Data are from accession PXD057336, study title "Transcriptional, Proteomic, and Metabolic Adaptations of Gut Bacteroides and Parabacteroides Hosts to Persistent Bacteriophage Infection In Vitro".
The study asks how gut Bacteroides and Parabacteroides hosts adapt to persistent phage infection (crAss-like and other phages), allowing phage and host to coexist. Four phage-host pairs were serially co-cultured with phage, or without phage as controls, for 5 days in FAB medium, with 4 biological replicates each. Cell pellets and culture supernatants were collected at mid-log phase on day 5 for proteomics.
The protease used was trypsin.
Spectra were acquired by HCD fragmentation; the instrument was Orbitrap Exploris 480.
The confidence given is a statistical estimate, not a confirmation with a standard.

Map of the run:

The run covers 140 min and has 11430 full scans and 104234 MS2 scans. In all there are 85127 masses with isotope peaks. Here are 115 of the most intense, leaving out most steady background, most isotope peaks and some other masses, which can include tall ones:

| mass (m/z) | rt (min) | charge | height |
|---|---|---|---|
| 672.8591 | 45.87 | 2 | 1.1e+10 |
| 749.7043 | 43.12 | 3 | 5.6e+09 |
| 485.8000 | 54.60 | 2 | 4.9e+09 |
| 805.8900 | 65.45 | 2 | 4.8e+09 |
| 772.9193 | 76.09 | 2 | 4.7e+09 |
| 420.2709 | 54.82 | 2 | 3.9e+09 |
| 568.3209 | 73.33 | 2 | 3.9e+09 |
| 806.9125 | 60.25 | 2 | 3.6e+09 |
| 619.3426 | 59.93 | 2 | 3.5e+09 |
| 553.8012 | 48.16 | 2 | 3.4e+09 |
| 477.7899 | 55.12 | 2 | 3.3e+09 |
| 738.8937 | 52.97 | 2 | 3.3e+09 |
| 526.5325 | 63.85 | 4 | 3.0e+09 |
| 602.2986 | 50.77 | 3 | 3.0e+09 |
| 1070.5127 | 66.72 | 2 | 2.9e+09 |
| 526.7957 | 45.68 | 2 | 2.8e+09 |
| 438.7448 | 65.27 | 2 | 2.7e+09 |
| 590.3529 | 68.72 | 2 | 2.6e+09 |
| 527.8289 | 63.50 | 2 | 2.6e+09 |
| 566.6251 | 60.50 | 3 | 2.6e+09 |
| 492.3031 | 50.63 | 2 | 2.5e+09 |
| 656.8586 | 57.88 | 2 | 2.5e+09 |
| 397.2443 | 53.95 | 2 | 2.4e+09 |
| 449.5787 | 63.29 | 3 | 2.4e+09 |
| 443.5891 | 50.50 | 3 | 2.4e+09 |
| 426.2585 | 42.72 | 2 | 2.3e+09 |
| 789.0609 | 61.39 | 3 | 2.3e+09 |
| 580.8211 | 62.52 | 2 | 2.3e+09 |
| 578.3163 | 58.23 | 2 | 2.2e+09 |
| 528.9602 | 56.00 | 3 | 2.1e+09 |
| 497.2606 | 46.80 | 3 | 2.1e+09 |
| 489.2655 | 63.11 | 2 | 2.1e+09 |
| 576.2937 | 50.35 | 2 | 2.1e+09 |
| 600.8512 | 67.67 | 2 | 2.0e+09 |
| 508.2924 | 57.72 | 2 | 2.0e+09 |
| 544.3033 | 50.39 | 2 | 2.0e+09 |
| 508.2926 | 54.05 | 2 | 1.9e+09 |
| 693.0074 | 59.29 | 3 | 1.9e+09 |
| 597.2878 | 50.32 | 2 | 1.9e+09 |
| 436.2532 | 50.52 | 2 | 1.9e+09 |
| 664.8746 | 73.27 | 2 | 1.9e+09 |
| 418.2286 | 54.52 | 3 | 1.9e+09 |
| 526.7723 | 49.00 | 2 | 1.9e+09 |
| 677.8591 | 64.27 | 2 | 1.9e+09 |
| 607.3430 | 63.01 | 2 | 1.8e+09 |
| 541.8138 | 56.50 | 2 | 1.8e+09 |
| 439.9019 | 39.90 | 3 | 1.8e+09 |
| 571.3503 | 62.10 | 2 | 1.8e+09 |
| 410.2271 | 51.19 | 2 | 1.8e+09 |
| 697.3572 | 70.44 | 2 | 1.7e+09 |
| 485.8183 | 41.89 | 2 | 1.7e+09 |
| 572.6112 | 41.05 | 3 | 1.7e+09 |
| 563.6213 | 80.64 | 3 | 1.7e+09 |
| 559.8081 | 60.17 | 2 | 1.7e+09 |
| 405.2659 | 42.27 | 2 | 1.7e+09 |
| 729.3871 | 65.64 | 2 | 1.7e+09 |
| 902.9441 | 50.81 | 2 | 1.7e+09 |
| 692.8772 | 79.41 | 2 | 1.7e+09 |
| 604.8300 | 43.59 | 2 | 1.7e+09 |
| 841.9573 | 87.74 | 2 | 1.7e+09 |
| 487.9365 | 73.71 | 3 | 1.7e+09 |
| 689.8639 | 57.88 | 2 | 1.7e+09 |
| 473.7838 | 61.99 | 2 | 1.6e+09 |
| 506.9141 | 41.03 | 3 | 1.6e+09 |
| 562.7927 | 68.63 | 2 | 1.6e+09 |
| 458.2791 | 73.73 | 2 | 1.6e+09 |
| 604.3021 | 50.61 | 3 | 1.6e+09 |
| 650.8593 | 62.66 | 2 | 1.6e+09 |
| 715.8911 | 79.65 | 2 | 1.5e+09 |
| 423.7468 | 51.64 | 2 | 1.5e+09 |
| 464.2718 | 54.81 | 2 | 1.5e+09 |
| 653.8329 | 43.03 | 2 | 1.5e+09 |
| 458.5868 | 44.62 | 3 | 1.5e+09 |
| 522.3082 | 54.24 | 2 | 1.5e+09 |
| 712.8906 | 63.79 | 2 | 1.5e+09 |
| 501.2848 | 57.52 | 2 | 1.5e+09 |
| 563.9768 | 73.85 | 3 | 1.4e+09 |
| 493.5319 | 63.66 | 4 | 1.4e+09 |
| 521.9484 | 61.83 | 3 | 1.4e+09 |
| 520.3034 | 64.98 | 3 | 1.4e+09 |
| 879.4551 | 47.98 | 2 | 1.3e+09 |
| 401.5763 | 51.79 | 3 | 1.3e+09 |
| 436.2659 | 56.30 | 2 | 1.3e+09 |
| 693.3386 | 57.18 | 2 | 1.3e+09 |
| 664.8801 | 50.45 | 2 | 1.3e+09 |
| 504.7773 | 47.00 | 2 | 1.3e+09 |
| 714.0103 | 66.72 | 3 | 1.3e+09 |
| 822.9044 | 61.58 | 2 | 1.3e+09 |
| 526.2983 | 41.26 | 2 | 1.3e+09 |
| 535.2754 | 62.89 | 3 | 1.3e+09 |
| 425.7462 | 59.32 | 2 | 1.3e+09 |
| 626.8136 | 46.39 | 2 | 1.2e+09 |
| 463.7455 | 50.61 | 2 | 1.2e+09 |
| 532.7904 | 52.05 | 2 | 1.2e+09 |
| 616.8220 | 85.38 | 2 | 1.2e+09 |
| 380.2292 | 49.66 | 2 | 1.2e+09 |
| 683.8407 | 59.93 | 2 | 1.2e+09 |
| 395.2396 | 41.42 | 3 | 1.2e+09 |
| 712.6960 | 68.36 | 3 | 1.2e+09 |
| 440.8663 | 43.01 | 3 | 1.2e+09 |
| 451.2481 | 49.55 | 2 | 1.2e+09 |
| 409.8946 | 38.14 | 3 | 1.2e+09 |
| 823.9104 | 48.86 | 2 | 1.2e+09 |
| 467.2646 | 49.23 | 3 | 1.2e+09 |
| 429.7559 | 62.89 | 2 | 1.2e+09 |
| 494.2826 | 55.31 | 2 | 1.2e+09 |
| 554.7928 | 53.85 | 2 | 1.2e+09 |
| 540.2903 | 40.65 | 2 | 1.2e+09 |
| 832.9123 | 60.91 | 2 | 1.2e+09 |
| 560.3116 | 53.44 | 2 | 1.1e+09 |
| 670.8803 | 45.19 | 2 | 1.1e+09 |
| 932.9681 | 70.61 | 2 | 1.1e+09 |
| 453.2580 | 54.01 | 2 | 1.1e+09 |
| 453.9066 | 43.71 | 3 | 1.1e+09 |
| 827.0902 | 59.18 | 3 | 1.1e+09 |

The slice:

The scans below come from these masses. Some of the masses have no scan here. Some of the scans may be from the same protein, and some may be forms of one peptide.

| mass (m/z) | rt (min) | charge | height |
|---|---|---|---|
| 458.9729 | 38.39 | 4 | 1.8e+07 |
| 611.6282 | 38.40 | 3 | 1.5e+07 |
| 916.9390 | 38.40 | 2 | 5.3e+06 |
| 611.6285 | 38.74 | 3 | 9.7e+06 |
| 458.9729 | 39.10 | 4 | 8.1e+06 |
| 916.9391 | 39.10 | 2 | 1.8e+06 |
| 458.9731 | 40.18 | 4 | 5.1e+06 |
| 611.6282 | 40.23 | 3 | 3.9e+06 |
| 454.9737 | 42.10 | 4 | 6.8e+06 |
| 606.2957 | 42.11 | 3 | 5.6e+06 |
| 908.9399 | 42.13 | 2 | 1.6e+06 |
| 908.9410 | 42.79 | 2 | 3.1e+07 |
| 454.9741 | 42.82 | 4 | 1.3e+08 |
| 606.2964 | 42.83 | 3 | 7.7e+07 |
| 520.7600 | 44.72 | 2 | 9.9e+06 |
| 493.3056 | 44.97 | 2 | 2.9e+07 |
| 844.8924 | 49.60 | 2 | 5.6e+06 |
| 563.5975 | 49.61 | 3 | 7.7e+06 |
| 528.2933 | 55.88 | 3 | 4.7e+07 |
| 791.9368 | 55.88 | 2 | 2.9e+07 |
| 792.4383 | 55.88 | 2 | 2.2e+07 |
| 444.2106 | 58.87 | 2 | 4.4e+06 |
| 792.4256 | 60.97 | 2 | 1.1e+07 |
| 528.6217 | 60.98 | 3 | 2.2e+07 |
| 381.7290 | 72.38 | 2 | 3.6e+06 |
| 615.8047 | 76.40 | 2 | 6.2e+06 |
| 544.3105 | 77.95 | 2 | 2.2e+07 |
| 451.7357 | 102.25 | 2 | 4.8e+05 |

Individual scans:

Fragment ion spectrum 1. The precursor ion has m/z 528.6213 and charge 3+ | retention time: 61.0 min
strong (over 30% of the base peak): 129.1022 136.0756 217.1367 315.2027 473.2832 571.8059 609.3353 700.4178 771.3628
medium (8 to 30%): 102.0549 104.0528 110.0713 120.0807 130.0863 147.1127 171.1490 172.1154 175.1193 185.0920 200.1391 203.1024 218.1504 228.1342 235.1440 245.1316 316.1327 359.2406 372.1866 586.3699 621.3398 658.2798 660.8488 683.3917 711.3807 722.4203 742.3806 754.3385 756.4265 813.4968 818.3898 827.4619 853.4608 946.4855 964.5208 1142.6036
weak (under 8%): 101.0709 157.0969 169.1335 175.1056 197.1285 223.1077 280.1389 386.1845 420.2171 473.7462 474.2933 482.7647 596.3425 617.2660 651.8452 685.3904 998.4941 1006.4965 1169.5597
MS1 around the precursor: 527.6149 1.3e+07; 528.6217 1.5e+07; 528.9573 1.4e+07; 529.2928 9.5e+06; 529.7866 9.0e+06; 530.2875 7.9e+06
Peak identities: y6 = 700.4178 | b8 = 771.3628 | y4 = 473.2832 | y5 = 586.3699 | y6-NH3 = 683.3917 | y1 = 175.1193 | y7 = 813.4968 | b8-NH3 = 754.3385 | y3 = 359.2406 | b8++ = 386.1845 | b10 = 998.4941
ID: LKDN[+0.9840]GGNAINLNALR [fair, 75%]; alternatively LKDNGGN[+0.9840]AINLNALR [speculative, 5%]
Too few site-determining ions to place the modification firmly.
From: Uncharacterized protein (EAJ06_19160, A0A4Q5HB84, Bacteroides intestinalis), if the peptide is right

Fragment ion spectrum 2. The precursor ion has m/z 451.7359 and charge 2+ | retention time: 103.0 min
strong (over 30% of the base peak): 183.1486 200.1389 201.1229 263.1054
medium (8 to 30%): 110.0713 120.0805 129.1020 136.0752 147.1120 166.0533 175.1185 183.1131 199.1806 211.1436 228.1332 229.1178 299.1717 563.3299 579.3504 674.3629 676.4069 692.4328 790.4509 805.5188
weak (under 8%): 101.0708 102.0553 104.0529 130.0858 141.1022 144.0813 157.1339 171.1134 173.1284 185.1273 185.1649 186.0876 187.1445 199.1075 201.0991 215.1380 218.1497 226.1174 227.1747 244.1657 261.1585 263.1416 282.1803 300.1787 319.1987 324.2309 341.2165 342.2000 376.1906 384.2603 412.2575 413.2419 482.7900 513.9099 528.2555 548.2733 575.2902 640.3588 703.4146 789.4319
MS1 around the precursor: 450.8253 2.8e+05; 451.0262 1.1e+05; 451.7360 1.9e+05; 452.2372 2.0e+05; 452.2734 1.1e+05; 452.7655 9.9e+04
Peak identities: y2 = 263.1054 | a2 = 201.1229 | b2 = 229.1178 | internal IAN = 299.1717 | y1 = 166.0533 | y6 = 674.3629 | y2-CH4SO = 199.1075 | y3 = 376.1906 | y1-CH4SO = 102.0553 | imm. M = 104.0529 | b3 = 342.2000 | internal IIAN = 412.2575 | b4 = 413.2419 | b6 = 640.3588
ID: DIIANLPM[+15.9949] [firm, 99%]
From: Uncharacterized protein (EAJ06_19160, A0A4Q5HB84, Bacteroides intestinalis)

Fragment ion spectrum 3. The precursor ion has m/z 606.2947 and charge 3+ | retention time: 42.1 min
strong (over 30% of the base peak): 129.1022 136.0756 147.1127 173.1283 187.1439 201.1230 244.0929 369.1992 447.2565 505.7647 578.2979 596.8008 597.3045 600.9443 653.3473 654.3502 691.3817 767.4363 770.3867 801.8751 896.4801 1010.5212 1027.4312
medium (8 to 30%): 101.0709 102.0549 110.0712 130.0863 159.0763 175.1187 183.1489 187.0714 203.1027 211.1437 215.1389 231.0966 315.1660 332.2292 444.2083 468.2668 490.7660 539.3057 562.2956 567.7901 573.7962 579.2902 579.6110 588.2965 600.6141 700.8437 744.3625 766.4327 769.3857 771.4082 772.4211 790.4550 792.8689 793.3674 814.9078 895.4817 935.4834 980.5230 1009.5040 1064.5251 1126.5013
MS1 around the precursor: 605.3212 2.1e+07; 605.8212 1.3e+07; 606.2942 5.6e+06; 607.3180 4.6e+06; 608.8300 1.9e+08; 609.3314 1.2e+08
Peak identities: a2 = 187.1439 | y1-H2O = 129.1022 | y1 = 147.1127 | y14++ = 801.8751 | y5 = 578.2979 | y6 = 691.3817 | b9 = 1027.4312 | y4 = 447.2565 | imm. H = 110.0712 | y1-NH3 = 130.0863 | imm. E = 102.0549 | b10 = 1126.5013 | b2 = 215.1389 | y7 = 790.4550 | y3 = 332.2292 | y14-NH3++ = 793.3674 | y14-H2O++ = 792.8689 | imm. Q = 101.0709 | y13++ = 744.3625 | y12++ = 700.8437
ID: TIDSHQDTEVLMDGKK [firm, 99%]
From: Aminotransferase class I/II-fold pyridoxal phosphate-dependent enzyme (DW712_12565, A0A139KR80, Bacteroides intestinalis)
Apparently also in the isolation window: SLNEINAVGHR, charge 2, m/z 605.32; its peaks: y1 = 175.1187 | b2 = 201.1230 | b3 = 315.1660 | y3 = 369.1992 | b4 = 444.2083 | y4 = 468.2668 | y5 = 539.3057 | y6 = 653.3473 | y7 = 766.4327

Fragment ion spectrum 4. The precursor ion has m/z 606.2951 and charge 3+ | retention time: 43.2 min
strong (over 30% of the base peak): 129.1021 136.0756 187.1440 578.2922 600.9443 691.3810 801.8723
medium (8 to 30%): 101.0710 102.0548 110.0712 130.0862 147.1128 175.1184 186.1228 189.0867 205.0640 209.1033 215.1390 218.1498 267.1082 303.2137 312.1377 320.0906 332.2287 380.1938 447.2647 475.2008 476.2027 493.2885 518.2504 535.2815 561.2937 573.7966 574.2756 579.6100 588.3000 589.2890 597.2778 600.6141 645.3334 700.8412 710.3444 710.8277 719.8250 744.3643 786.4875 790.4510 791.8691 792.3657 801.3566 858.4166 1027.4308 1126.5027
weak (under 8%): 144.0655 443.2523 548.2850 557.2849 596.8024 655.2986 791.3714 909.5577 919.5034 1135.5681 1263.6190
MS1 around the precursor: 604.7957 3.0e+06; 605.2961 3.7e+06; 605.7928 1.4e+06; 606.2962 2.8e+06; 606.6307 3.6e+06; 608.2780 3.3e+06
Same precursor as scan 3. The peaks in common include that scan's y1, y3, y5, y6, y7, y12++, y13++ and y14++.
Peak identities: a2 = 187.1440 | y14++ = 801.8723 | y1-H2O = 129.1021 | y6 = 691.3810 | precursor-NH3+++ 13C = 600.9443 | y5 = 578.2922 | imm. H = 110.0712 | y1 = 147.1128 | b9 = 1027.4308 | precursor-NH3+++ = 600.6141 | b2 = 215.1390 | y7 = 790.4510 | imm. Q = 101.0710 | y1-NH3 = 130.0862 | y3 = 332.2287 | b10 = 1126.5027 | y12++ = 700.8412 | imm. E = 102.0548 | y13++ = 744.3643 | internal GK = 186.1228 | y15++ = 858.4166 | y10 = 1135.5681 | y8 = 919.5034 | internal TEVL = 443.2523 | y11 = 1263.6190
ID: TIDSHQDTEVLMDGKK [firm, 99%]
From: Aminotransferase class I/II-fold pyridoxal phosphate-dependent enzyme (DW712_12565, A0A139KR80, Bacteroides intestinalis)

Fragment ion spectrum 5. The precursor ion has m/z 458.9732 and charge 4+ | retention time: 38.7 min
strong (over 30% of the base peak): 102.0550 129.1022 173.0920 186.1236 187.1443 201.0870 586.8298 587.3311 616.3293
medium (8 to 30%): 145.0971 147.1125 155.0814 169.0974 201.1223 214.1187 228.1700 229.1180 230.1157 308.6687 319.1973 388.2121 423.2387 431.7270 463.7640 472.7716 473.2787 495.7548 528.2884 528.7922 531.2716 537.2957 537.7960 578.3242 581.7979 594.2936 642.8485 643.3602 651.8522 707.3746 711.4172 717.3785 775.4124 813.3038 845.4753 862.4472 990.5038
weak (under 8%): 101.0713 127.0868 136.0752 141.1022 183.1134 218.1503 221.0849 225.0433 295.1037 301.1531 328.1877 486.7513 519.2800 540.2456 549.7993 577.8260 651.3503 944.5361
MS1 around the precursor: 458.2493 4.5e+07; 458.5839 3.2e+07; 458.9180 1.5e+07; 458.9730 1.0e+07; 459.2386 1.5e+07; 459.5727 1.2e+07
Relative to scan 4, the neutral mass is about 16.00 Da heavier. The peaks in common include scan 4's y1. Shifted by that mass: scan 4's y5 to 594.2936, y6 to 707.3746.
Peak identities: y1-H2O = 129.1022 | a2 = 187.1443 | imm. E = 102.0550 | y1 = 147.1125 | y5 = 594.2936 | y6 = 707.3746 | y14+++ = 540.2456 | imm. Q = 101.0713
ID: TIDSHQDTEVLM[+15.9949]DGKK [good, 90%]
From: Aminotransferase class I/II-fold pyridoxal phosphate-dependent enzyme (DW712_12565, A0A139KR80, Bacteroides intestinalis)
Apparently also in the isolation window: AEVEVKTPAETAK, charge 3, m/z 458.25; its peaks: b2 = 201.0870 | y2 = 218.1503 | y3 = 319.1973 | y5 = 519.2800 | y6 = 616.3293 | y7 = 717.3785 | y8 = 845.4753 | y9 = 944.5361

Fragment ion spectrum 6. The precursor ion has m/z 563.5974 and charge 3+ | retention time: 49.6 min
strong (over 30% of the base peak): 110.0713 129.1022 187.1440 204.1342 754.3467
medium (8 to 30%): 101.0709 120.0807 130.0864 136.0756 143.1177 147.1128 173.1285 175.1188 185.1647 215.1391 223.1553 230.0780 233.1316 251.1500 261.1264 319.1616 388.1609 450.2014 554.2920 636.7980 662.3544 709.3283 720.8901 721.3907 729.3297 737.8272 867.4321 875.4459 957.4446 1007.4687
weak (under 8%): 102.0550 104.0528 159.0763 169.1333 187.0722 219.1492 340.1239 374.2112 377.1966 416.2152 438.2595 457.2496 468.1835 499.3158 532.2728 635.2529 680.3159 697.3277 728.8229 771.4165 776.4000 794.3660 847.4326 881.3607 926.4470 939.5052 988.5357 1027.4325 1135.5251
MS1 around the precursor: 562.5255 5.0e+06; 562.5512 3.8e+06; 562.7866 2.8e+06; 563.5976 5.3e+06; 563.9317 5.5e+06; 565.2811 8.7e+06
Against scan 3, this peptide measures about 128.09 Da lighter. Recurring here: scan 3's b2, b9 and y1. Shifted by that mass, divided by the ion's charge: that scan's y3 to 204.1342 (y2 here), y4 to 319.1616 (y3 here), y5 to 450.2014 (y4 here), y7 to 662.3544 (y6 here), y12++ to 636.7980 (y11++ here).
Peak identities: a2 = 187.1440 | imm. H = 110.0713 | y1-H2O = 129.1022 | y2 = 204.1342 | y13++ = 737.8272 | y1 = 147.1128 | y4 = 450.2014 | y3 = 319.1616 | imm. Q = 101.0709 | y11++ = 636.7980 | y1-NH3 = 130.0864 | b2 = 215.1391 | y6 = 662.3544 | y9 = 1007.4687 | y10 = 1135.5251 | b8-NH3 = 881.3607 | imm. M = 104.0528 | b9 = 1027.4325 | imm. E = 102.0550 | y13-H2O++ = 728.8229 | internal DSH = 340.1239 | y12++ = 680.3159 | y14++ = 794.3660 | internal DSHQ = 468.1835
ID: TIDSHQDTEVLMDGK [firm, 99%]
From: Aminotransferase class I/II-fold pyridoxal phosphate-dependent enzyme (DW712_12565, A0A139KR80, Bacteroides intestinalis)

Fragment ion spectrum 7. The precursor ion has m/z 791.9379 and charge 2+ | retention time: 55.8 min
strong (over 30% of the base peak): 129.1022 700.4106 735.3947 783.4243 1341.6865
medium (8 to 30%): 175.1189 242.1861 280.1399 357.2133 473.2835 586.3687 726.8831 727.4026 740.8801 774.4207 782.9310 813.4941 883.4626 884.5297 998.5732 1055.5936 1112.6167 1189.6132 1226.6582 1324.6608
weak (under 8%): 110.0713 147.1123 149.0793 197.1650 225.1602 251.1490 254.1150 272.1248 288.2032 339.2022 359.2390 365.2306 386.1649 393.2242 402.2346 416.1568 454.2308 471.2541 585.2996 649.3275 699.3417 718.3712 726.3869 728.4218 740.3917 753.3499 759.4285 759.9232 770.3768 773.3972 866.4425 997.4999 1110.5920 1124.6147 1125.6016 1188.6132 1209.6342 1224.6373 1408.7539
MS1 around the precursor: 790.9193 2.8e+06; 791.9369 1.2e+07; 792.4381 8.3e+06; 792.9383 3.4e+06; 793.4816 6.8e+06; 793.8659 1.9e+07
Peak identities: y13 = 1341.6865 | precursor-NH3++ = 783.4243 | y6 = 700.4106 | y14++ = 735.3947 | y12 = 1226.6582 | y11 = 1112.6167 | y7 = 813.4941 | b2 = 242.1861 | y8 = 884.5297 | y10 = 1055.5936 | y1 = 175.1189 | precursor-H2O++ = 782.9310 | y9 = 998.5732 | b3 = 357.2133 | y4 = 473.2835 | b9 = 883.4626 | y5 = 586.3687 | y14-NH3++ = 726.8831 | y13-NH3 = 1324.6608 | b8 = 770.3768 | y3 = 359.2390 | y2 = 288.2032 | b7 = 699.3417 | b4 = 471.2541 | b8-NH3 = 753.3499 | b11 = 1110.5920 | b14 = 1408.7539 | b9-NH3 = 866.4425 | y12-NH3 = 1209.6342 | b2-NH3 = 225.1602 | b10 = 997.4999 | b6 = 585.2996 | b3-H2O = 339.2022 | y14-H2O++ = 726.3869 | b12 = 1224.6373 | b4-NH3 = 454.2308
ID: LKDNGGNAINLNALR [firm, 99%]
From: Uncharacterized protein (EAJ06_19160, A0A4Q5HB84, Bacteroides intestinalis)

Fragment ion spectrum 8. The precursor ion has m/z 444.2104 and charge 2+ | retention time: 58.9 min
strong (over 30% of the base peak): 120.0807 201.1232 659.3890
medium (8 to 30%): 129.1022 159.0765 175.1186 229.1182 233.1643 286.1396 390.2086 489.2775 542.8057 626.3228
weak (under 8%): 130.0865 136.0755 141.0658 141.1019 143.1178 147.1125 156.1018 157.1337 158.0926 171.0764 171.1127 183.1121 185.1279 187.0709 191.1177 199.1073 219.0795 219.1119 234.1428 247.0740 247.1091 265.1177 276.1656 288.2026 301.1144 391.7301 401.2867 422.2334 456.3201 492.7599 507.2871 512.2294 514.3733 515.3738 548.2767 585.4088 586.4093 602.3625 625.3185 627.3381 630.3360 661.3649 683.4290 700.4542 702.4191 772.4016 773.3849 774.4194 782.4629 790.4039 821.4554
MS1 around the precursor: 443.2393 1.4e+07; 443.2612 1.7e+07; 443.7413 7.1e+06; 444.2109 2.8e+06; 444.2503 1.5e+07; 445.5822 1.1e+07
Peak identities: a2 = 201.1232 | imm. F = 120.0807 | b2 = 229.1182 | y1-H2O = 129.1022 | y1 = 147.1125 | imm. Y = 136.0755 | y2 = 234.1428 | y1-NH3 = 130.0865 | y4 = 512.2294 | y6 = 772.4016
ID: DIFYDSK [good, 90%]; alternatively DLDYFSK [speculative, 5%]
The evidence is split between these peptides.
From: Uncharacterized protein (EAJ06_19160, A0A4Q5HB84, Bacteroides intestinalis)
Apparently also in the isolation window: DANAIIIR, charge 2, m/z 443.26; its peaks: y1 = 175.1186 | b2 = 187.0709 | y2 = 288.2026 | b3 = 301.1144 | y3 = 401.2867 | y4 = 514.3733 | y5 = 585.4088

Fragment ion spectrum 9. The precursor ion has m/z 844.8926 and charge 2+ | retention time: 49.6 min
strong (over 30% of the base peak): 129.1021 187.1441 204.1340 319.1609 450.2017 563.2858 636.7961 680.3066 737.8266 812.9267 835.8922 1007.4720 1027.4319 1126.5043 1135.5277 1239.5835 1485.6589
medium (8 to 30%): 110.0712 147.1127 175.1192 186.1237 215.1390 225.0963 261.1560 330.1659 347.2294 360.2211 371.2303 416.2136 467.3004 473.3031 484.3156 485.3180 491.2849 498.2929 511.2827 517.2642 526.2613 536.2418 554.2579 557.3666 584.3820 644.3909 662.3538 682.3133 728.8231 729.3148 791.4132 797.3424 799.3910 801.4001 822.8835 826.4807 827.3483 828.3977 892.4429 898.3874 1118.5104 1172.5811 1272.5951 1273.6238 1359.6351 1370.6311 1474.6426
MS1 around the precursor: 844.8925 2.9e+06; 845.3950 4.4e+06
Same neutral mass as scan 6, in a different charge state and at about the same time. Shared peaks include that scan's y2, y3, y4, y6, y9, y10, y11++ and y13++.
Peak identities: y2 = 204.1340 | y13++ = 737.8266 | y3 = 319.1609 | precursor-H2O++ = 835.8922 | b10 = 1126.5043 | a2 = 187.1441 | y4 = 450.2017 | y10 = 1135.5277 | b11 = 1239.5835 | y5 = 563.2858 | y11++ = 636.7961 | y9 = 1007.4720 | b13 = 1485.6589 | y1-H2O = 129.1021 | b9 = 1027.4319 | b6 = 682.3133 | y1 = 147.1127 | b5 = 554.2579 | y13 = 1474.6426 | b7 = 797.3424 | a5 = 526.2613 | y11 = 1272.5951 | y8 = 892.4429 | imm. H = 110.0712 | y6 = 662.3538 | b2 = 215.1390 | b12 = 1370.6311 | y2-H2O = 186.1237 | y10-NH3 = 1118.5104 | b3 = 330.1659 | y13-H2O++ = 728.8231 | y13-NH3++ = 729.3148 | internal SH = 225.0963 | b5-H2O = 536.2418 | b8 = 898.3874
ID: TIDSHQDTEVLMDGK [firm, 99%]
From: Aminotransferase class I/II-fold pyridoxal phosphate-dependent enzyme (DW712_12565, A0A139KR80, Bacteroides intestinalis)

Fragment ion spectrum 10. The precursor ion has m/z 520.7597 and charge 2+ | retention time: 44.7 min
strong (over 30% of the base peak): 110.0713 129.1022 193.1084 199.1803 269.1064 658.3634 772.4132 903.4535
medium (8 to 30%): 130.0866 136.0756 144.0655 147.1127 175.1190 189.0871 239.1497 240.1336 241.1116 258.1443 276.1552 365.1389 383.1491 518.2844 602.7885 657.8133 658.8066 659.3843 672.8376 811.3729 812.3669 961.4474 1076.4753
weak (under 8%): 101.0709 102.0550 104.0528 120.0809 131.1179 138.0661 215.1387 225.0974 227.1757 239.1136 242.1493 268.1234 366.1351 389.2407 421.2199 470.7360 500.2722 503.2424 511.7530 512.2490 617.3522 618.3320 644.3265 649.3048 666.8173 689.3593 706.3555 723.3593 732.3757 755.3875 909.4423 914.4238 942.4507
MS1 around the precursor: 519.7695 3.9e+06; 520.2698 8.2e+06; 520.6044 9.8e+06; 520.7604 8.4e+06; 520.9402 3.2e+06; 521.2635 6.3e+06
Peak identities: imm. H = 110.0713 | y6 = 772.4132 | y7 = 903.4535 | y5 = 658.3634 | b2 = 269.1064 | b3-H2O = 365.1389 | a2 = 241.1116 | y1 = 175.1190 | b3 = 383.1491 | imm. M = 104.0528 | y6-NH3 = 755.3875 | precursor-NH3++ = 512.2490 | precursor-H2O++ = 511.7530
ID: HMNPLLC[+57.0215]R [firm, 99%]
From: Uncharacterized protein (EAJ06_19160, A0A4Q5HB84, Bacteroides intestinalis)
Apparently also in the isolation window: LLQKDGGDDVEIEK, charge 3, m/z 520.27; its peaks: y1 = 147.1127 | b2 = 227.1757 | y2 = 276.1552 | y3 = 389.2407 | y4 = 518.2844 | y5 = 617.3522 | y6 = 732.3757 | b9 = 942.4507 | y9 = 961.4474 | y10 = 1076.4753

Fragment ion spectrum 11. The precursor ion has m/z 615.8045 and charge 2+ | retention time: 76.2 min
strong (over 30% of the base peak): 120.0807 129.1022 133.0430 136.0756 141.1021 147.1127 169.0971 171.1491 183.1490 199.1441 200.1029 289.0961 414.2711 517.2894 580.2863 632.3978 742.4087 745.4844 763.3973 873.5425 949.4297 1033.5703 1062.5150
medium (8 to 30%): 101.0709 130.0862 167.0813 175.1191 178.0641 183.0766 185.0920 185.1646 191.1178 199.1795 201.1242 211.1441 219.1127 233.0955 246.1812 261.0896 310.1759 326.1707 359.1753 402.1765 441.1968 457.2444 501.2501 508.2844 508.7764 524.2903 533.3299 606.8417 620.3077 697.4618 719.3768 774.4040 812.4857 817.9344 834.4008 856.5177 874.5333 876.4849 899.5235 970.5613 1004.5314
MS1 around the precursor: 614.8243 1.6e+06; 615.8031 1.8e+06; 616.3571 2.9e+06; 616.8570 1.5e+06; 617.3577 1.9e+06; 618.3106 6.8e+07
Peak identities: y9++ = 580.2863 | y7 = 949.4297 | y1-H2O = 129.1022 | y8 = 1062.5150 | a2 = 141.1021 | y1 = 147.1127 | b2 = 169.0971 | imm. Y = 136.0756 | imm. F = 120.0807 | y1-NH3 = 130.0862 | y2 = 310.1759 | y3 = 457.2444 | y4 = 620.3077 | y6 = 834.4008 | y5 = 719.3768 | internal PLD = 326.1707 | internal PLDD = 441.1968
ID: APLDDVYFYK [firm, 99%]
From: Uncharacterized protein (EAJ06_19160, A0A4Q5HB84, Bacteroides intestinalis)
Apparently also in the isolation window: VVC[+57.0215]QIVSSLVK, charge 2, m/z 616.36; its peaks: b2 = 199.1441 | y2 = 246.1812 | b3 = 359.1753 | y5 = 533.3299 | y6 = 632.3978 | y7 = 745.4844 | y8 = 873.5425 | y9 = 1033.5703

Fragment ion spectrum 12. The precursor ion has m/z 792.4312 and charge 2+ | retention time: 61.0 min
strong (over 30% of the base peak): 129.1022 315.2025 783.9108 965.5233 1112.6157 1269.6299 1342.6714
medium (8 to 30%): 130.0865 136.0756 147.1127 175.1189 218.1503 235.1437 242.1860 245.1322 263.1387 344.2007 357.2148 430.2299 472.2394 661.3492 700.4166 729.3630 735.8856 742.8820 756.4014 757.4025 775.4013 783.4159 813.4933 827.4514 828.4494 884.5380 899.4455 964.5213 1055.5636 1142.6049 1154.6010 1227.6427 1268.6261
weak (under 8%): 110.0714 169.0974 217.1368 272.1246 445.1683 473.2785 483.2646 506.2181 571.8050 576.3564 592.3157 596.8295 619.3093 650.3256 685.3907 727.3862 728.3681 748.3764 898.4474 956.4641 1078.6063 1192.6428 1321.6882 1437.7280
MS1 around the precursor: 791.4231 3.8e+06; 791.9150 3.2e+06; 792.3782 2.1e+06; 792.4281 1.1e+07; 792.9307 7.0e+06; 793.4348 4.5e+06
Relative to scan 7, the neutral mass is about 0.99 Da heavier. Recurring here: scan 7's b2, b3, y1, y4, y7, y8 and y11. Shifted by that mass, divided by the ion's charge: that scan's b4 to 472.2394, y12 to 1227.6427, y13 to 1342.6714, y14++ to 735.8856.
Peak identities: y13 = 1342.6714 | y11 = 1112.6157 | precursor-NH3++ = 783.9108 | y12 = 1227.6427 | y14++ = 735.8856 | b2 = 242.1860 | b4 = 472.2394 | precursor-H2O++ = 783.4159 | y1 = 175.1189 | b3 = 357.2148 | y7 = 813.4933 | y8 = 884.5380 | y4 = 473.2785
ID: LKDN[+0.9840]GGNAINLNALR [firm, 99%]
From: Uncharacterized protein (EAJ06_19160, A0A4Q5HB84, Bacteroides intestinalis)

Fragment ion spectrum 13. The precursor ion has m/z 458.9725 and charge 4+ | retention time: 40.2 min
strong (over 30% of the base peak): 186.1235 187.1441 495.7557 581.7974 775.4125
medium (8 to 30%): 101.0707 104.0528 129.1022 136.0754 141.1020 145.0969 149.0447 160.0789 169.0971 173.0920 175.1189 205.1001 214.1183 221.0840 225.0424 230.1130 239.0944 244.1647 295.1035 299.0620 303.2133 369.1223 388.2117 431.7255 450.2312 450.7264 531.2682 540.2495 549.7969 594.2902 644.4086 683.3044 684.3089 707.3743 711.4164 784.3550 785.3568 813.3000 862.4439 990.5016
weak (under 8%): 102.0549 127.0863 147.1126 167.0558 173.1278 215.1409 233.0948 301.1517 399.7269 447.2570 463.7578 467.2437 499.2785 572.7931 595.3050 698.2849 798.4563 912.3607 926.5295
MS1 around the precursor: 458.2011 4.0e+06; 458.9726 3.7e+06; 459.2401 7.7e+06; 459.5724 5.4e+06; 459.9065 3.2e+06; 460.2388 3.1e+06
The same precursor as scan 5. Shared peaks include that scan's y1, y5, y6 and y14+++.
Peak identities: a2 = 187.1441 | imm. M = 104.0528 | y1-H2O = 129.1022 | y5 = 594.2902 | y6 = 707.3743 | y14+++ = 540.2495 | imm. Q = 101.0707 | y1 = 147.1126 | imm. E = 102.0549 | b2 = 215.1409 | y4 = 447.2570
ID: TIDSHQDTEVLM[+15.9949]DGKK [good, 90%]
From: Aminotransferase class I/II-fold pyridoxal phosphate-dependent enzyme (DW712_12565, A0A139KR80, Bacteroides intestinalis)

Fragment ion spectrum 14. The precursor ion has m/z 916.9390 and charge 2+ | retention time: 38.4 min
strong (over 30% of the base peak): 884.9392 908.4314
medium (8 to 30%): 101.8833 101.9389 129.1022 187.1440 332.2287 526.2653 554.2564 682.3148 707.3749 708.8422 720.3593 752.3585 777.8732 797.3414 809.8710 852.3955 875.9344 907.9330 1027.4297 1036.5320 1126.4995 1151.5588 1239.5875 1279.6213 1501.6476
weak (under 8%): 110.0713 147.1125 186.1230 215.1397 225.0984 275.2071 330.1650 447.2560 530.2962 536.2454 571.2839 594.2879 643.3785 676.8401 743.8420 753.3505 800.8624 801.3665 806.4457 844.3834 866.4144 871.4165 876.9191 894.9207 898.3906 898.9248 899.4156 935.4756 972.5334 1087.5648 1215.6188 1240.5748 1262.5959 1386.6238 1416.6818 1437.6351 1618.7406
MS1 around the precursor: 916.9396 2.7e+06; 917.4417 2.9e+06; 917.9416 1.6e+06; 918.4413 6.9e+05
The same neutral mass as scan 5, in a different charge state and at about the same time. Recurring here: that scan's y1, y5 and y6.
Peak identities: precursor-CH4SO++ = 884.9392 | precursor-NH3++ = 908.4314 | precursor-H2O++ = 907.9330 | y14++ = 809.8710 | y13++ = 752.3585 | y3 = 332.2287 | y11 = 1279.6213 | y10 = 1151.5588 | b10 = 1126.4995 | b6 = 682.3148 | y12++ = 708.8422 | b7 = 797.3414 | a2 = 187.1440 | y1-H2O = 129.1022 | b5 = 554.2564 | b11 = 1239.5875 | y6 = 707.3749 | a5 = 526.2653 | y9 = 1036.5320 | b9 = 1027.4297 | b13 = 1501.6476 | y13-CH4SO++ = 720.3593 | y14-CH4SO++ = 777.8732 | y4 = 447.2560 | b5-H2O = 536.2454 | y5 = 594.2879 | y7 = 806.4457 | y1 = 147.1125 | b12 = 1386.6238 | y11-NH3 = 1262.5959 | y11-CH4SO = 1215.6188 | imm. H = 110.0713 | internal GK = 186.1230 | b8 = 898.3906 | y10-CH4SO = 1087.5648 | y12-CH4SO++ = 676.8401 | b2 = 215.1397 | y9-CH4SO = 972.5334 | y14-H2O++ 13C = 801.3665 | y14 = 1618.7406 | internal SH = 225.0984 | y5-CH4SO = 530.2962 | y2 = 275.2071 | y14-H2O++ = 800.8624 | y12 = 1416.6818 | y6-CH4SO = 643.3785 | b3 = 330.1650 | y15++ = 866.4144 | y13-NH3++ = 743.8420
ID: TIDSHQDTEVLM[+15.9949]DGKK [firm, 99%]
From: Aminotransferase class I/II-fold pyridoxal phosphate-dependent enzyme (DW712_12565, A0A139KR80, Bacteroides intestinalis)

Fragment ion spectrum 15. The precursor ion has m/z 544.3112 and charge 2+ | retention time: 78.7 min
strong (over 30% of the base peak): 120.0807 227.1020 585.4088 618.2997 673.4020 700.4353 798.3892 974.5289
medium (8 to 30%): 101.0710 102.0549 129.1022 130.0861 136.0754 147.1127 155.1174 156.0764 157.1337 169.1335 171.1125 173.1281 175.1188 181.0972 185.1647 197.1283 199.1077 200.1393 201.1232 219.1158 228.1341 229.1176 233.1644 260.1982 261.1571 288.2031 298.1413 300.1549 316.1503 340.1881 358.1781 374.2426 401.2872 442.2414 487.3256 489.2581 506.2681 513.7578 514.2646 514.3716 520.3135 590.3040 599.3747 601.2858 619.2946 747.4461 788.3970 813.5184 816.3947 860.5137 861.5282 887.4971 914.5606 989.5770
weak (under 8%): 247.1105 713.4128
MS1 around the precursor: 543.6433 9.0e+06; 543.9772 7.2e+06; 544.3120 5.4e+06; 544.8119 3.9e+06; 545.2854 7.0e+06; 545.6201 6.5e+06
Peak identities: y8 = 974.5289 | y5 = 673.4020 | y1-H2O = 129.1022 | y7 = 887.4971 | b2 = 201.1232 | a2 = 173.1281 | y1 = 147.1127 | b3 = 316.1503 | y2 = 261.1571 | y1-NH3 = 130.0861 | internal DVWL = 514.2646 | y3 = 374.2426 | y4 = 487.3256 | b3-H2O = 298.1413
ID: LSDVWLLNK [firm, 99%]
From: Uncharacterized protein (EAJ06_19160, A0A4Q5HB84, Bacteroides intestinalis)
Apparently also in the isolation window: FRGQEPTIDALLIR, charge 3, m/z 543.64; its peaks: y1 = 175.1188 | y2 = 288.2031 | y3 = 401.2872 | b4 = 489.2581 | y4 = 514.3716 | y5 = 585.4088 | b5 = 618.2997 | y6 = 700.4353 | y7 = 813.5184 | b7 = 816.3947 | y8 = 914.5606

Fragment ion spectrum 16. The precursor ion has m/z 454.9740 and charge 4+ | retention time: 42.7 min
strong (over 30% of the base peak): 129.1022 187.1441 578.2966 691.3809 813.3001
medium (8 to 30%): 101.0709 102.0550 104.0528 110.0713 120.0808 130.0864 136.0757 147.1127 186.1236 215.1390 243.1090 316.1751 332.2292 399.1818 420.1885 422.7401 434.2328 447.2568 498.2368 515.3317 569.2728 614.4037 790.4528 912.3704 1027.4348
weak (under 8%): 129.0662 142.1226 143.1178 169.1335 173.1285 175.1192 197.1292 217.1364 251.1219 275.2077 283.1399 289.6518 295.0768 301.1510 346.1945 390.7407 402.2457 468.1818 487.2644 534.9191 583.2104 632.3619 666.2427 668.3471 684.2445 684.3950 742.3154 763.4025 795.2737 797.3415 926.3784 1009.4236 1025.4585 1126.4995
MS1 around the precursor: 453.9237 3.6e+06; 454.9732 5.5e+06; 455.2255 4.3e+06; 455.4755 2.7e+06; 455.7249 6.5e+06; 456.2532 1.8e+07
Same neutral mass as scan 4, in a different charge state. Shared peaks include that scan's b2, b9, b10, y1, y3, y5, y6 and y7.
Peak identities: a2 = 187.1441 | y5 = 578.2966 | y1-H2O = 129.1022 | y6 = 691.3809 | y4 = 447.2568 | imm. E = 102.0550 | imm. M = 104.0528 | y1 = 147.1127 | b9 = 1027.4348 | imm. Q = 101.0709 | y3 = 332.2292 | internal GK = 186.1236 | imm. H = 110.0713 | b2 = 215.1390 | y1-NH3 = 130.0864 | y7 = 790.4528 | y6++ = 346.1945 | y5++ = 289.6518 | b7 = 797.3415 | b9-H2O = 1009.4236 | y2 = 275.2077 | b10 = 1126.4995 | internal DGK = 301.1510 | internal DSHQ = 468.1818 | y14+++ = 534.9191 | b2-H2O = 197.1292
ID: TIDSHQDTEVLMDGKK [firm, 99%]
From: Aminotransferase class I/II-fold pyridoxal phosphate-dependent enzyme (DW712_12565, A0A139KR80, Bacteroides intestinalis)

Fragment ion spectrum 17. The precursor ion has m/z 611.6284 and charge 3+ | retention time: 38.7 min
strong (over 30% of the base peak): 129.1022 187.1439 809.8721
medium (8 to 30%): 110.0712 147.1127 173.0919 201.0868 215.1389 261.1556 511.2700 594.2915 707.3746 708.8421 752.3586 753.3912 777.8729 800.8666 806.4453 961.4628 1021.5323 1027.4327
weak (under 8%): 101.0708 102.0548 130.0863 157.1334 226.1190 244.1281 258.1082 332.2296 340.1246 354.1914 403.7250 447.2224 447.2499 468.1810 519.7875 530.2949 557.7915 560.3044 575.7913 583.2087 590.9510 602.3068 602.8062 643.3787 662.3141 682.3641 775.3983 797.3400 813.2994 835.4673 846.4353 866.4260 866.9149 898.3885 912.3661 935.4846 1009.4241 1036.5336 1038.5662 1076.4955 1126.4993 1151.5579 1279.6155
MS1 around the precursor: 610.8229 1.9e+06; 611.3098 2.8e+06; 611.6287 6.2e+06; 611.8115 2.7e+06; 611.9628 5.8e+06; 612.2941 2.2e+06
Same neutral mass as scan 14, at another charge and at about the same time. Shared peaks include scan 14's y6, y7, y9, y10, y11, y12++, y13++ and y14++.
Peak identities: a2 = 187.1439 | y14++ = 809.8721 | y1-H2O = 129.1022 | y6 = 707.3746 | y14-CH4SO++ = 777.8729 | b2 = 215.1389 | y1 = 147.1127 | y5 = 594.2915 | b9 = 1027.4327 | y14-H2O++ = 800.8666 | y7 = 806.4453 | y13++ = 752.3586 | y12++ = 708.8421 | imm. H = 110.0712 | y3 = 332.2296 | imm. E = 102.0548 | y1-NH3 = 130.0863 | y6-CH4SO = 643.3787 | imm. Q = 101.0708 | b10 = 1126.4993 | y10 = 1151.5579 | y6++ = 354.1914 | internal DSH = 340.1246 | b7 = 797.3400 | internal DSHQ = 468.1810 | y8 = 935.4846 | b9-H2O = 1009.4241 | y5-CH4SO = 530.2949 | y11 = 1279.6155 | y9 = 1036.5336 | y7++ = 403.7250 | b8 = 898.3885
ID: TIDSHQDTEVLM[+15.9949]DGKK [firm, 99%]
From: Aminotransferase class I/II-fold pyridoxal phosphate-dependent enzyme (DW712_12565, A0A139KR80, Bacteroides intestinalis)

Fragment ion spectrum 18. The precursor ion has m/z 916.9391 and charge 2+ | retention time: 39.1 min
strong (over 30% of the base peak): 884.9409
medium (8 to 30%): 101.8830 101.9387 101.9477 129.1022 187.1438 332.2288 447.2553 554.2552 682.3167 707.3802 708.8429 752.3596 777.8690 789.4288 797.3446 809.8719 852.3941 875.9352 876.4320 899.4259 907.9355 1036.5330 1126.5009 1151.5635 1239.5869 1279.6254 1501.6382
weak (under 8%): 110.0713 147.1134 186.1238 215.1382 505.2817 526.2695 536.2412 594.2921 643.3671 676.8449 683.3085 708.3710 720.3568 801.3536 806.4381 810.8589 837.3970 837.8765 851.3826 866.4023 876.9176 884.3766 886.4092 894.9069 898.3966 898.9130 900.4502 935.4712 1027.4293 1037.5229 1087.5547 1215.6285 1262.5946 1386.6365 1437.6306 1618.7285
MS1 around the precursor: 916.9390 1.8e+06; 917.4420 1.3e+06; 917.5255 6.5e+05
Same neutral mass as scan 5, in a different charge state and at about the same time. Recurring here: that scan's y1, y5 and y6.
Peak identities: precursor-CH4SO++ = 884.9409 | precursor-H2O++ = 907.9355 | y14++ = 809.8719 | y13++ = 752.3596 | y3 = 332.2288 | b10 = 1126.5009 | y11 = 1279.6254 | y1-H2O = 129.1022 | y10 = 1151.5635 | b6 = 682.3167 | b5 = 554.2552 | y12++ = 708.8429 | y7-NH3 = 789.4288 | b7 = 797.3446 | a2 = 187.1438 | b11 = 1239.5869 | y14-CH4SO++ = 777.8690 | y6 = 707.3802 | b13 = 1501.6382 | y4 = 447.2553 | y9 = 1036.5330 | b9 = 1027.4293 | b8 = 898.3966 | y5 = 594.2921 | internal GK = 186.1238 | y13-CH4SO++ = 720.3568 | y11-CH4SO = 1215.6285 | imm. H = 110.0713 | y1 = 147.1134 | y12-CH4SO++ = 676.8449 | b12 = 1386.6365 | b5-H2O = 536.2412 | b2 = 215.1382 | y11-NH3 = 1262.5946 | y7 = 806.4381 | y14 = 1618.7285 | y8 = 935.4712 | y14-NH3++ = 801.3536 | y15++ = 866.4023
ID: TIDSHQDTEVLM[+15.9949]DGKK [firm, 99%]
From: Aminotransferase class I/II-fold pyridoxal phosphate-dependent enzyme (DW712_12565, A0A139KR80, Bacteroides intestinalis)

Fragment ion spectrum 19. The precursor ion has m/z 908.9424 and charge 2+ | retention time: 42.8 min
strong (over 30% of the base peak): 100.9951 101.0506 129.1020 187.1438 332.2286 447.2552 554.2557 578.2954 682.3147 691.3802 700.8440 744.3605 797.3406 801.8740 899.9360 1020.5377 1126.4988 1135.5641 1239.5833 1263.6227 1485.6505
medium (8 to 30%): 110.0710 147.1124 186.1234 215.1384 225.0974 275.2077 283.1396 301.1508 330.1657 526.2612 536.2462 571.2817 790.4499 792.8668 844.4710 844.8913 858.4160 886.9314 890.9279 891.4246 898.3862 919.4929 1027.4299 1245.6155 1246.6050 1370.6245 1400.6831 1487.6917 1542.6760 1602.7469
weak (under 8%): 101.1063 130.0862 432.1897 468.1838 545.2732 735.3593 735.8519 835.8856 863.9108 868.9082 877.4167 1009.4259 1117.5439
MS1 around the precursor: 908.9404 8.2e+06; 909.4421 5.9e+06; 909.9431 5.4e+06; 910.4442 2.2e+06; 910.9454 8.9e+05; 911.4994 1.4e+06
The same neutral mass as scan 16, in a different charge state and at about the same time. The peaks in common include scan 16's b10, y1, y2, y3, y4, y5, y6 and y7.
Peak identities: precursor-H2O++ = 899.9360 | y14++ = 801.8740 | y13++ = 744.3605 | y3 = 332.2286 | y11 = 1263.6227 | y10 = 1135.5641 | y12++ = 700.8440 | y1-H2O = 129.1020 | b10 = 1126.4988 | b13 = 1485.6505 | b11 = 1239.5833 | a2 = 187.1438 | b6 = 682.3147 | y6 = 691.3802 | y9 = 1020.5377 | y5 = 578.2954 | b7 = 797.3406 | y4 = 447.2552 | b5 = 554.2557 | b9 = 1027.4299 | internal GK = 186.1234 | a5 = 526.2612 | y1 = 147.1124 | b12 = 1370.6245 | y14 = 1602.7469 | y7 = 790.4499 | imm. H = 110.0710 | y11-NH3 = 1246.6050 | b5-H2O = 536.2462 | y12 = 1400.6831 | b2 = 215.1384 | y14-H2O++ = 792.8668 | b14 = 1542.6760 | internal DGK = 301.1508 | internal SH = 225.0974 | y8 = 919.4929 | y2 = 275.2077 | b8 = 898.3862 | b3 = 330.1657 | y15++ = 858.4160 | y11-H2O = 1245.6155 | y13-NH3++ = 735.8519 | y1-NH3 = 130.0862 | imm. K = 101.1063 | internal MDGK = 432.1897 | b9-H2O = 1009.4259 | y13-H2O++ = 735.3593 | internal DSHQ = 468.1838 | y10-H2O = 1117.5439 | b15++ = 835.8856
ID: TIDSHQDTEVLMDGKK [firm, 99%]
From: Aminotransferase class I/II-fold pyridoxal phosphate-dependent enzyme (DW712_12565, A0A139KR80, Bacteroides intestinalis)

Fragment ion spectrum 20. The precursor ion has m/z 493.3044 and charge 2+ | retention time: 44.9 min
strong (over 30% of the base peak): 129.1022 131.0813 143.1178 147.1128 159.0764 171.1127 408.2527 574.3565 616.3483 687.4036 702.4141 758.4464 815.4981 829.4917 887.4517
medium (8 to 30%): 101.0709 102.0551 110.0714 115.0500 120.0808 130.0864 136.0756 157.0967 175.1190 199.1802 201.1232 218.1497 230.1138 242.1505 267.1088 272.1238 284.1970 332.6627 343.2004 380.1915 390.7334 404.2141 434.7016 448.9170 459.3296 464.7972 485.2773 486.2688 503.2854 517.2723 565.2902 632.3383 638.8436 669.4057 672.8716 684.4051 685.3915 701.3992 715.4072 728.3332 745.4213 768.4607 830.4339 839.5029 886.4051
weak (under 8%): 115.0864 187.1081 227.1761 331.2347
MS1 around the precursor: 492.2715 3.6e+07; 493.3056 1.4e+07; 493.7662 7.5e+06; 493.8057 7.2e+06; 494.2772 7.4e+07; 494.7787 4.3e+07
Peak identities: a2 = 143.1178 | y1-H2O = 129.1022 | y6 = 702.4141 | y7++ = 408.2527 | y7 = 815.4981 | y1 = 147.1128 | b2 = 171.1127 | y5 = 574.3565 | y1-NH3 = 130.0864 | y6-NH3 = 685.3915 | imm. Q = 101.0709 | y2 = 218.1497 | y2-NH3 = 201.1232 | y4 = 459.3296 | internal LL-CO = 199.1802 | b3 = 284.1970 | y6-NH3++ = 343.2004 | internal LQ = 242.1505 | b8 = 839.5029 | b7 = 768.4607 | y6-H2O = 684.4051 | y8++ = 464.7972 | y3 = 331.2347 | internal LL = 227.1761
ID: GLLQDKLAK [firm, 99%]
From: Aminotransferase class I/II-fold pyridoxal phosphate-dependent enzyme (DW712_12565, A0A139KR80, Bacteroides intestinalis)
Apparently also in the isolation window: VGDVVNVER, charge 2, m/z 493.77; its peaks: b2 = 157.0967 | y1 = 175.1190 | b3 = 272.1238 | y4 = 517.2723 | y6 = 715.4072 | y7 = 830.4339

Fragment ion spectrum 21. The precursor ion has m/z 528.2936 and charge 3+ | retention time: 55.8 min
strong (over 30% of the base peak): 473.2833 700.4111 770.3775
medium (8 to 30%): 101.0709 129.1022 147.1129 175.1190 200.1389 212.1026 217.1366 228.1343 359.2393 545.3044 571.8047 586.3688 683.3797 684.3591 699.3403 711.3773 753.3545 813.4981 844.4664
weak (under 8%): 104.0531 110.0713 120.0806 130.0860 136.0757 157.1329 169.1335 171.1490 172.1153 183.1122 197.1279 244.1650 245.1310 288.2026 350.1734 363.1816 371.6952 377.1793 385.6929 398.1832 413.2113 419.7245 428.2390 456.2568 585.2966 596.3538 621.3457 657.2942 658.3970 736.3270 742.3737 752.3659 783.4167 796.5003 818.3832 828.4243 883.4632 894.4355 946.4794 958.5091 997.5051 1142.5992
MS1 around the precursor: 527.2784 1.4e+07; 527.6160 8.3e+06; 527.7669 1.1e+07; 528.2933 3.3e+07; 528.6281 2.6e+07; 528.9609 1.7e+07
Same neutral mass as scan 7, at another charge and at about the same time. The peaks in common include that scan's b10, y1, y2, y3, y4, y5, y6 and y7.
Peak identities: y6 = 700.4111 | b8 = 770.3775 | y4 = 473.2833 | y5 = 586.3688 | y6-NH3 = 683.3797 | b7 = 699.3403 | b8-NH3 = 753.3545 | y1 = 175.1190 | y3 = 359.2393 | y7 = 813.4981 | internal IN-CO = 200.1389 | internal IN = 228.1343 | b8++ = 385.6929 | b7++ = 350.1734 | b10 = 997.5051 | b9 = 883.4632 | b8-H2O = 752.3659 | b8-NH3++ = 377.1793 | y4-NH3 = 456.2568 | y2 = 288.2026 | b6 = 585.2966 | internal NAIN = 413.2113
ID: LKDNGGNAINLNALR [firm, 98%]
From: Uncharacterized protein (EAJ06_19160, A0A4Q5HB84, Bacteroides intestinalis)

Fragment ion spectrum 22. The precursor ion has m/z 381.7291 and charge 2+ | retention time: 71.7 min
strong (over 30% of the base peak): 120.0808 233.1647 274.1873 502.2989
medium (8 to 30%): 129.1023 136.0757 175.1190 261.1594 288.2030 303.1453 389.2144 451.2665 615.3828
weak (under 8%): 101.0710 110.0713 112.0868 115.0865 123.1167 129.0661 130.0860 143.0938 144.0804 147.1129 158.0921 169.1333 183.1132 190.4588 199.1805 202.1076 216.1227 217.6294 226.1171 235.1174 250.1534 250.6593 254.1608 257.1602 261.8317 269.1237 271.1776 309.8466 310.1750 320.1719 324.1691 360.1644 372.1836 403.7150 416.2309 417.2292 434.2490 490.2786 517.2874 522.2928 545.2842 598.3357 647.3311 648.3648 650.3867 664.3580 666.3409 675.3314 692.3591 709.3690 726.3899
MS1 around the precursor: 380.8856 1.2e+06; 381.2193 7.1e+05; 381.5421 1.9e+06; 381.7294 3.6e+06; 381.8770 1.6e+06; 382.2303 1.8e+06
Peak identities: none made
ID: no confident match

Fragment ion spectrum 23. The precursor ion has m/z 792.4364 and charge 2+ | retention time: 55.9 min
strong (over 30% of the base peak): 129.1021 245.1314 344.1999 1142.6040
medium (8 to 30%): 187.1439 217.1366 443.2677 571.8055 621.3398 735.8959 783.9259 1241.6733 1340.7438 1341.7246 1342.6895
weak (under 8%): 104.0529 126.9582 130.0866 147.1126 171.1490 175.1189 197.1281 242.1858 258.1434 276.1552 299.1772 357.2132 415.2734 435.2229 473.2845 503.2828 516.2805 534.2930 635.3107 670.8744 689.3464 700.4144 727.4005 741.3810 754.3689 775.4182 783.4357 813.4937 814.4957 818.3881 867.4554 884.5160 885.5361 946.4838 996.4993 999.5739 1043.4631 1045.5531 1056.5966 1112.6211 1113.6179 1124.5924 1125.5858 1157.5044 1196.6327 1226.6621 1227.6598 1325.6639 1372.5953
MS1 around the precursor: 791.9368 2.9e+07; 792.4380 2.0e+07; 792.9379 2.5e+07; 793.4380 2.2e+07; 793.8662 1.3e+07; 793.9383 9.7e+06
Peak identities: y13 = 1342.6895 | precursor-NH3++ = 783.9259 | y14++ = 735.8959 | y8++ = 443.2677 | y12 = 1227.6598 | y11 = 1113.6179 | b2 = 242.1858 | y1 = 175.1189 | y8 = 885.5361 | precursor-H2O++ = 783.4357 | y7 = 814.4957 | y10 = 1056.5966 | b3 = 357.2132 | y9 = 999.5739 | y13-NH3 = 1325.6639
ID: LKDNGGNAINLDALR [good, 90%]
From: Uncharacterized protein (EAJ06_19160, A0A4Q5HB84, Bacteroides intestinalis) (or a close relative)

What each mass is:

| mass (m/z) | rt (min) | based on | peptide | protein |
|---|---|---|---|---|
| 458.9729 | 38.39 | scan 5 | TIDSHQDTEVLM[+15.9949]DGKK | Aminotransferase class I/II-fold pyridoxal phosphate-dependent enzyme (A0A139KR80) |
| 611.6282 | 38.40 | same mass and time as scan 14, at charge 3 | TIDSHQDTEVLM[+15.9949]DGKK | Aminotransferase class I/II-fold pyridoxal phosphate-dependent enzyme (A0A139KR80) |
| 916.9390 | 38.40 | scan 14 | TIDSHQDTEVLM[+15.9949]DGKK | Aminotransferase class I/II-fold pyridoxal phosphate-dependent enzyme (A0A139KR80) |
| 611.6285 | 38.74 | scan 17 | TIDSHQDTEVLM[+15.9949]DGKK | Aminotransferase class I/II-fold pyridoxal phosphate-dependent enzyme (A0A139KR80) |
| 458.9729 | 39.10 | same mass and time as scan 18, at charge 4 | TIDSHQDTEVLM[+15.9949]DGKK | Aminotransferase class I/II-fold pyridoxal phosphate-dependent enzyme (A0A139KR80) |
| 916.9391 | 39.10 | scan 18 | TIDSHQDTEVLM[+15.9949]DGKK | Aminotransferase class I/II-fold pyridoxal phosphate-dependent enzyme (A0A139KR80) |
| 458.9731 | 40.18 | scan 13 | TIDSHQDTEVLM[+15.9949]DGKK | Aminotransferase class I/II-fold pyridoxal phosphate-dependent enzyme (A0A139KR80) |
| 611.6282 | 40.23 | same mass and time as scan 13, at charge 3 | TIDSHQDTEVLM[+15.9949]DGKK | Aminotransferase class I/II-fold pyridoxal phosphate-dependent enzyme (A0A139KR80) |
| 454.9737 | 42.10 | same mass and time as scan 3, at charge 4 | TIDSHQDTEVLMDGKK | Aminotransferase class I/II-fold pyridoxal phosphate-dependent enzyme (A0A139KR80) |
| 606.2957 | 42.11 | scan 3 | TIDSHQDTEVLMDGKK | Aminotransferase class I/II-fold pyridoxal phosphate-dependent enzyme (A0A139KR80) |
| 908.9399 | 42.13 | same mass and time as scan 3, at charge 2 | TIDSHQDTEVLMDGKK | Aminotransferase class I/II-fold pyridoxal phosphate-dependent enzyme (A0A139KR80) |
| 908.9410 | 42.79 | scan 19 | TIDSHQDTEVLMDGKK | Aminotransferase class I/II-fold pyridoxal phosphate-dependent enzyme (A0A139KR80) |
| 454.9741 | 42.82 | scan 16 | TIDSHQDTEVLMDGKK | Aminotransferase class I/II-fold pyridoxal phosphate-dependent enzyme (A0A139KR80) |
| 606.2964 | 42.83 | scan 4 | TIDSHQDTEVLMDGKK | Aminotransferase class I/II-fold pyridoxal phosphate-dependent enzyme (A0A139KR80) |
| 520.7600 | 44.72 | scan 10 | HMNPLLC[+57.0215]R | Uncharacterized protein (A0A4Q5HB84) |
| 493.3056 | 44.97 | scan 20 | GLLQDKLAK | Aminotransferase class I/II-fold pyridoxal phosphate-dependent enzyme (A0A139KR80) |
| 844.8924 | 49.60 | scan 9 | TIDSHQDTEVLMDGK | Aminotransferase class I/II-fold pyridoxal phosphate-dependent enzyme (A0A139KR80) |
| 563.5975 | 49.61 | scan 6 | TIDSHQDTEVLMDGK | Aminotransferase class I/II-fold pyridoxal phosphate-dependent enzyme (A0A139KR80) |
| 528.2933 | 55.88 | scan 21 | LKDNGGNAINLNALR | Uncharacterized protein (A0A4Q5HB84) |
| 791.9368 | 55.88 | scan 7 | LKDNGGNAINLNALR | Uncharacterized protein (A0A4Q5HB84) |
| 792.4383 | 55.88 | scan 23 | LKDNGGNAINLDALR | Uncharacterized protein (A0A4Q5HB84) (or a close relative) |
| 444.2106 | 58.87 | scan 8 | DIFYDSK | Uncharacterized protein (A0A4Q5HB84) |
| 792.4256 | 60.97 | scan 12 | LKDN[+0.9840]GGNAINLNALR | Uncharacterized protein (A0A4Q5HB84) |
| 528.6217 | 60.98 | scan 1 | LKDN[+0.9840]GGNAINLNALR (uncertain) | Uncharacterized protein (A0A4Q5HB84), if the peptide is right |
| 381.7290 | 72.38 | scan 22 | unknown | - |
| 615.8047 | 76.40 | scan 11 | APLDDVYFYK | Uncharacterized protein (A0A4Q5HB84) |
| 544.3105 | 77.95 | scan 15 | LSDVWLLNK | Uncharacterized protein (A0A4Q5HB84) |
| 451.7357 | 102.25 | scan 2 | DIIANLPM[+15.9949] | Uncharacterized protein (A0A4Q5HB84) |

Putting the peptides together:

- Scans 2, 7, 8, 10, 11, 12, 15, 21 and 23: 7 peptides of Uncharacterized protein (EAJ06_19160, A0A4Q5HB84, Bacteroides intestinalis). These scans cover residues 121-129, 133-142, 302-308, 442-449, 478-492 and 592-599 of its 599 residues. 1 of the peptides could also come from a close relative. Scan 1 may belong here too.
- Scans 3, 4, 5, 6, 9, 13, 14, 16, 17, 18, 19 and 20: 3 peptides of Aminotransferase class I/II-fold pyridoxal phosphate-dependent enzyme (DW712_12565, A0A139KR80, Bacteroides intestinalis). These scans cover residues 2-10 and 28-43 of its 395 residues.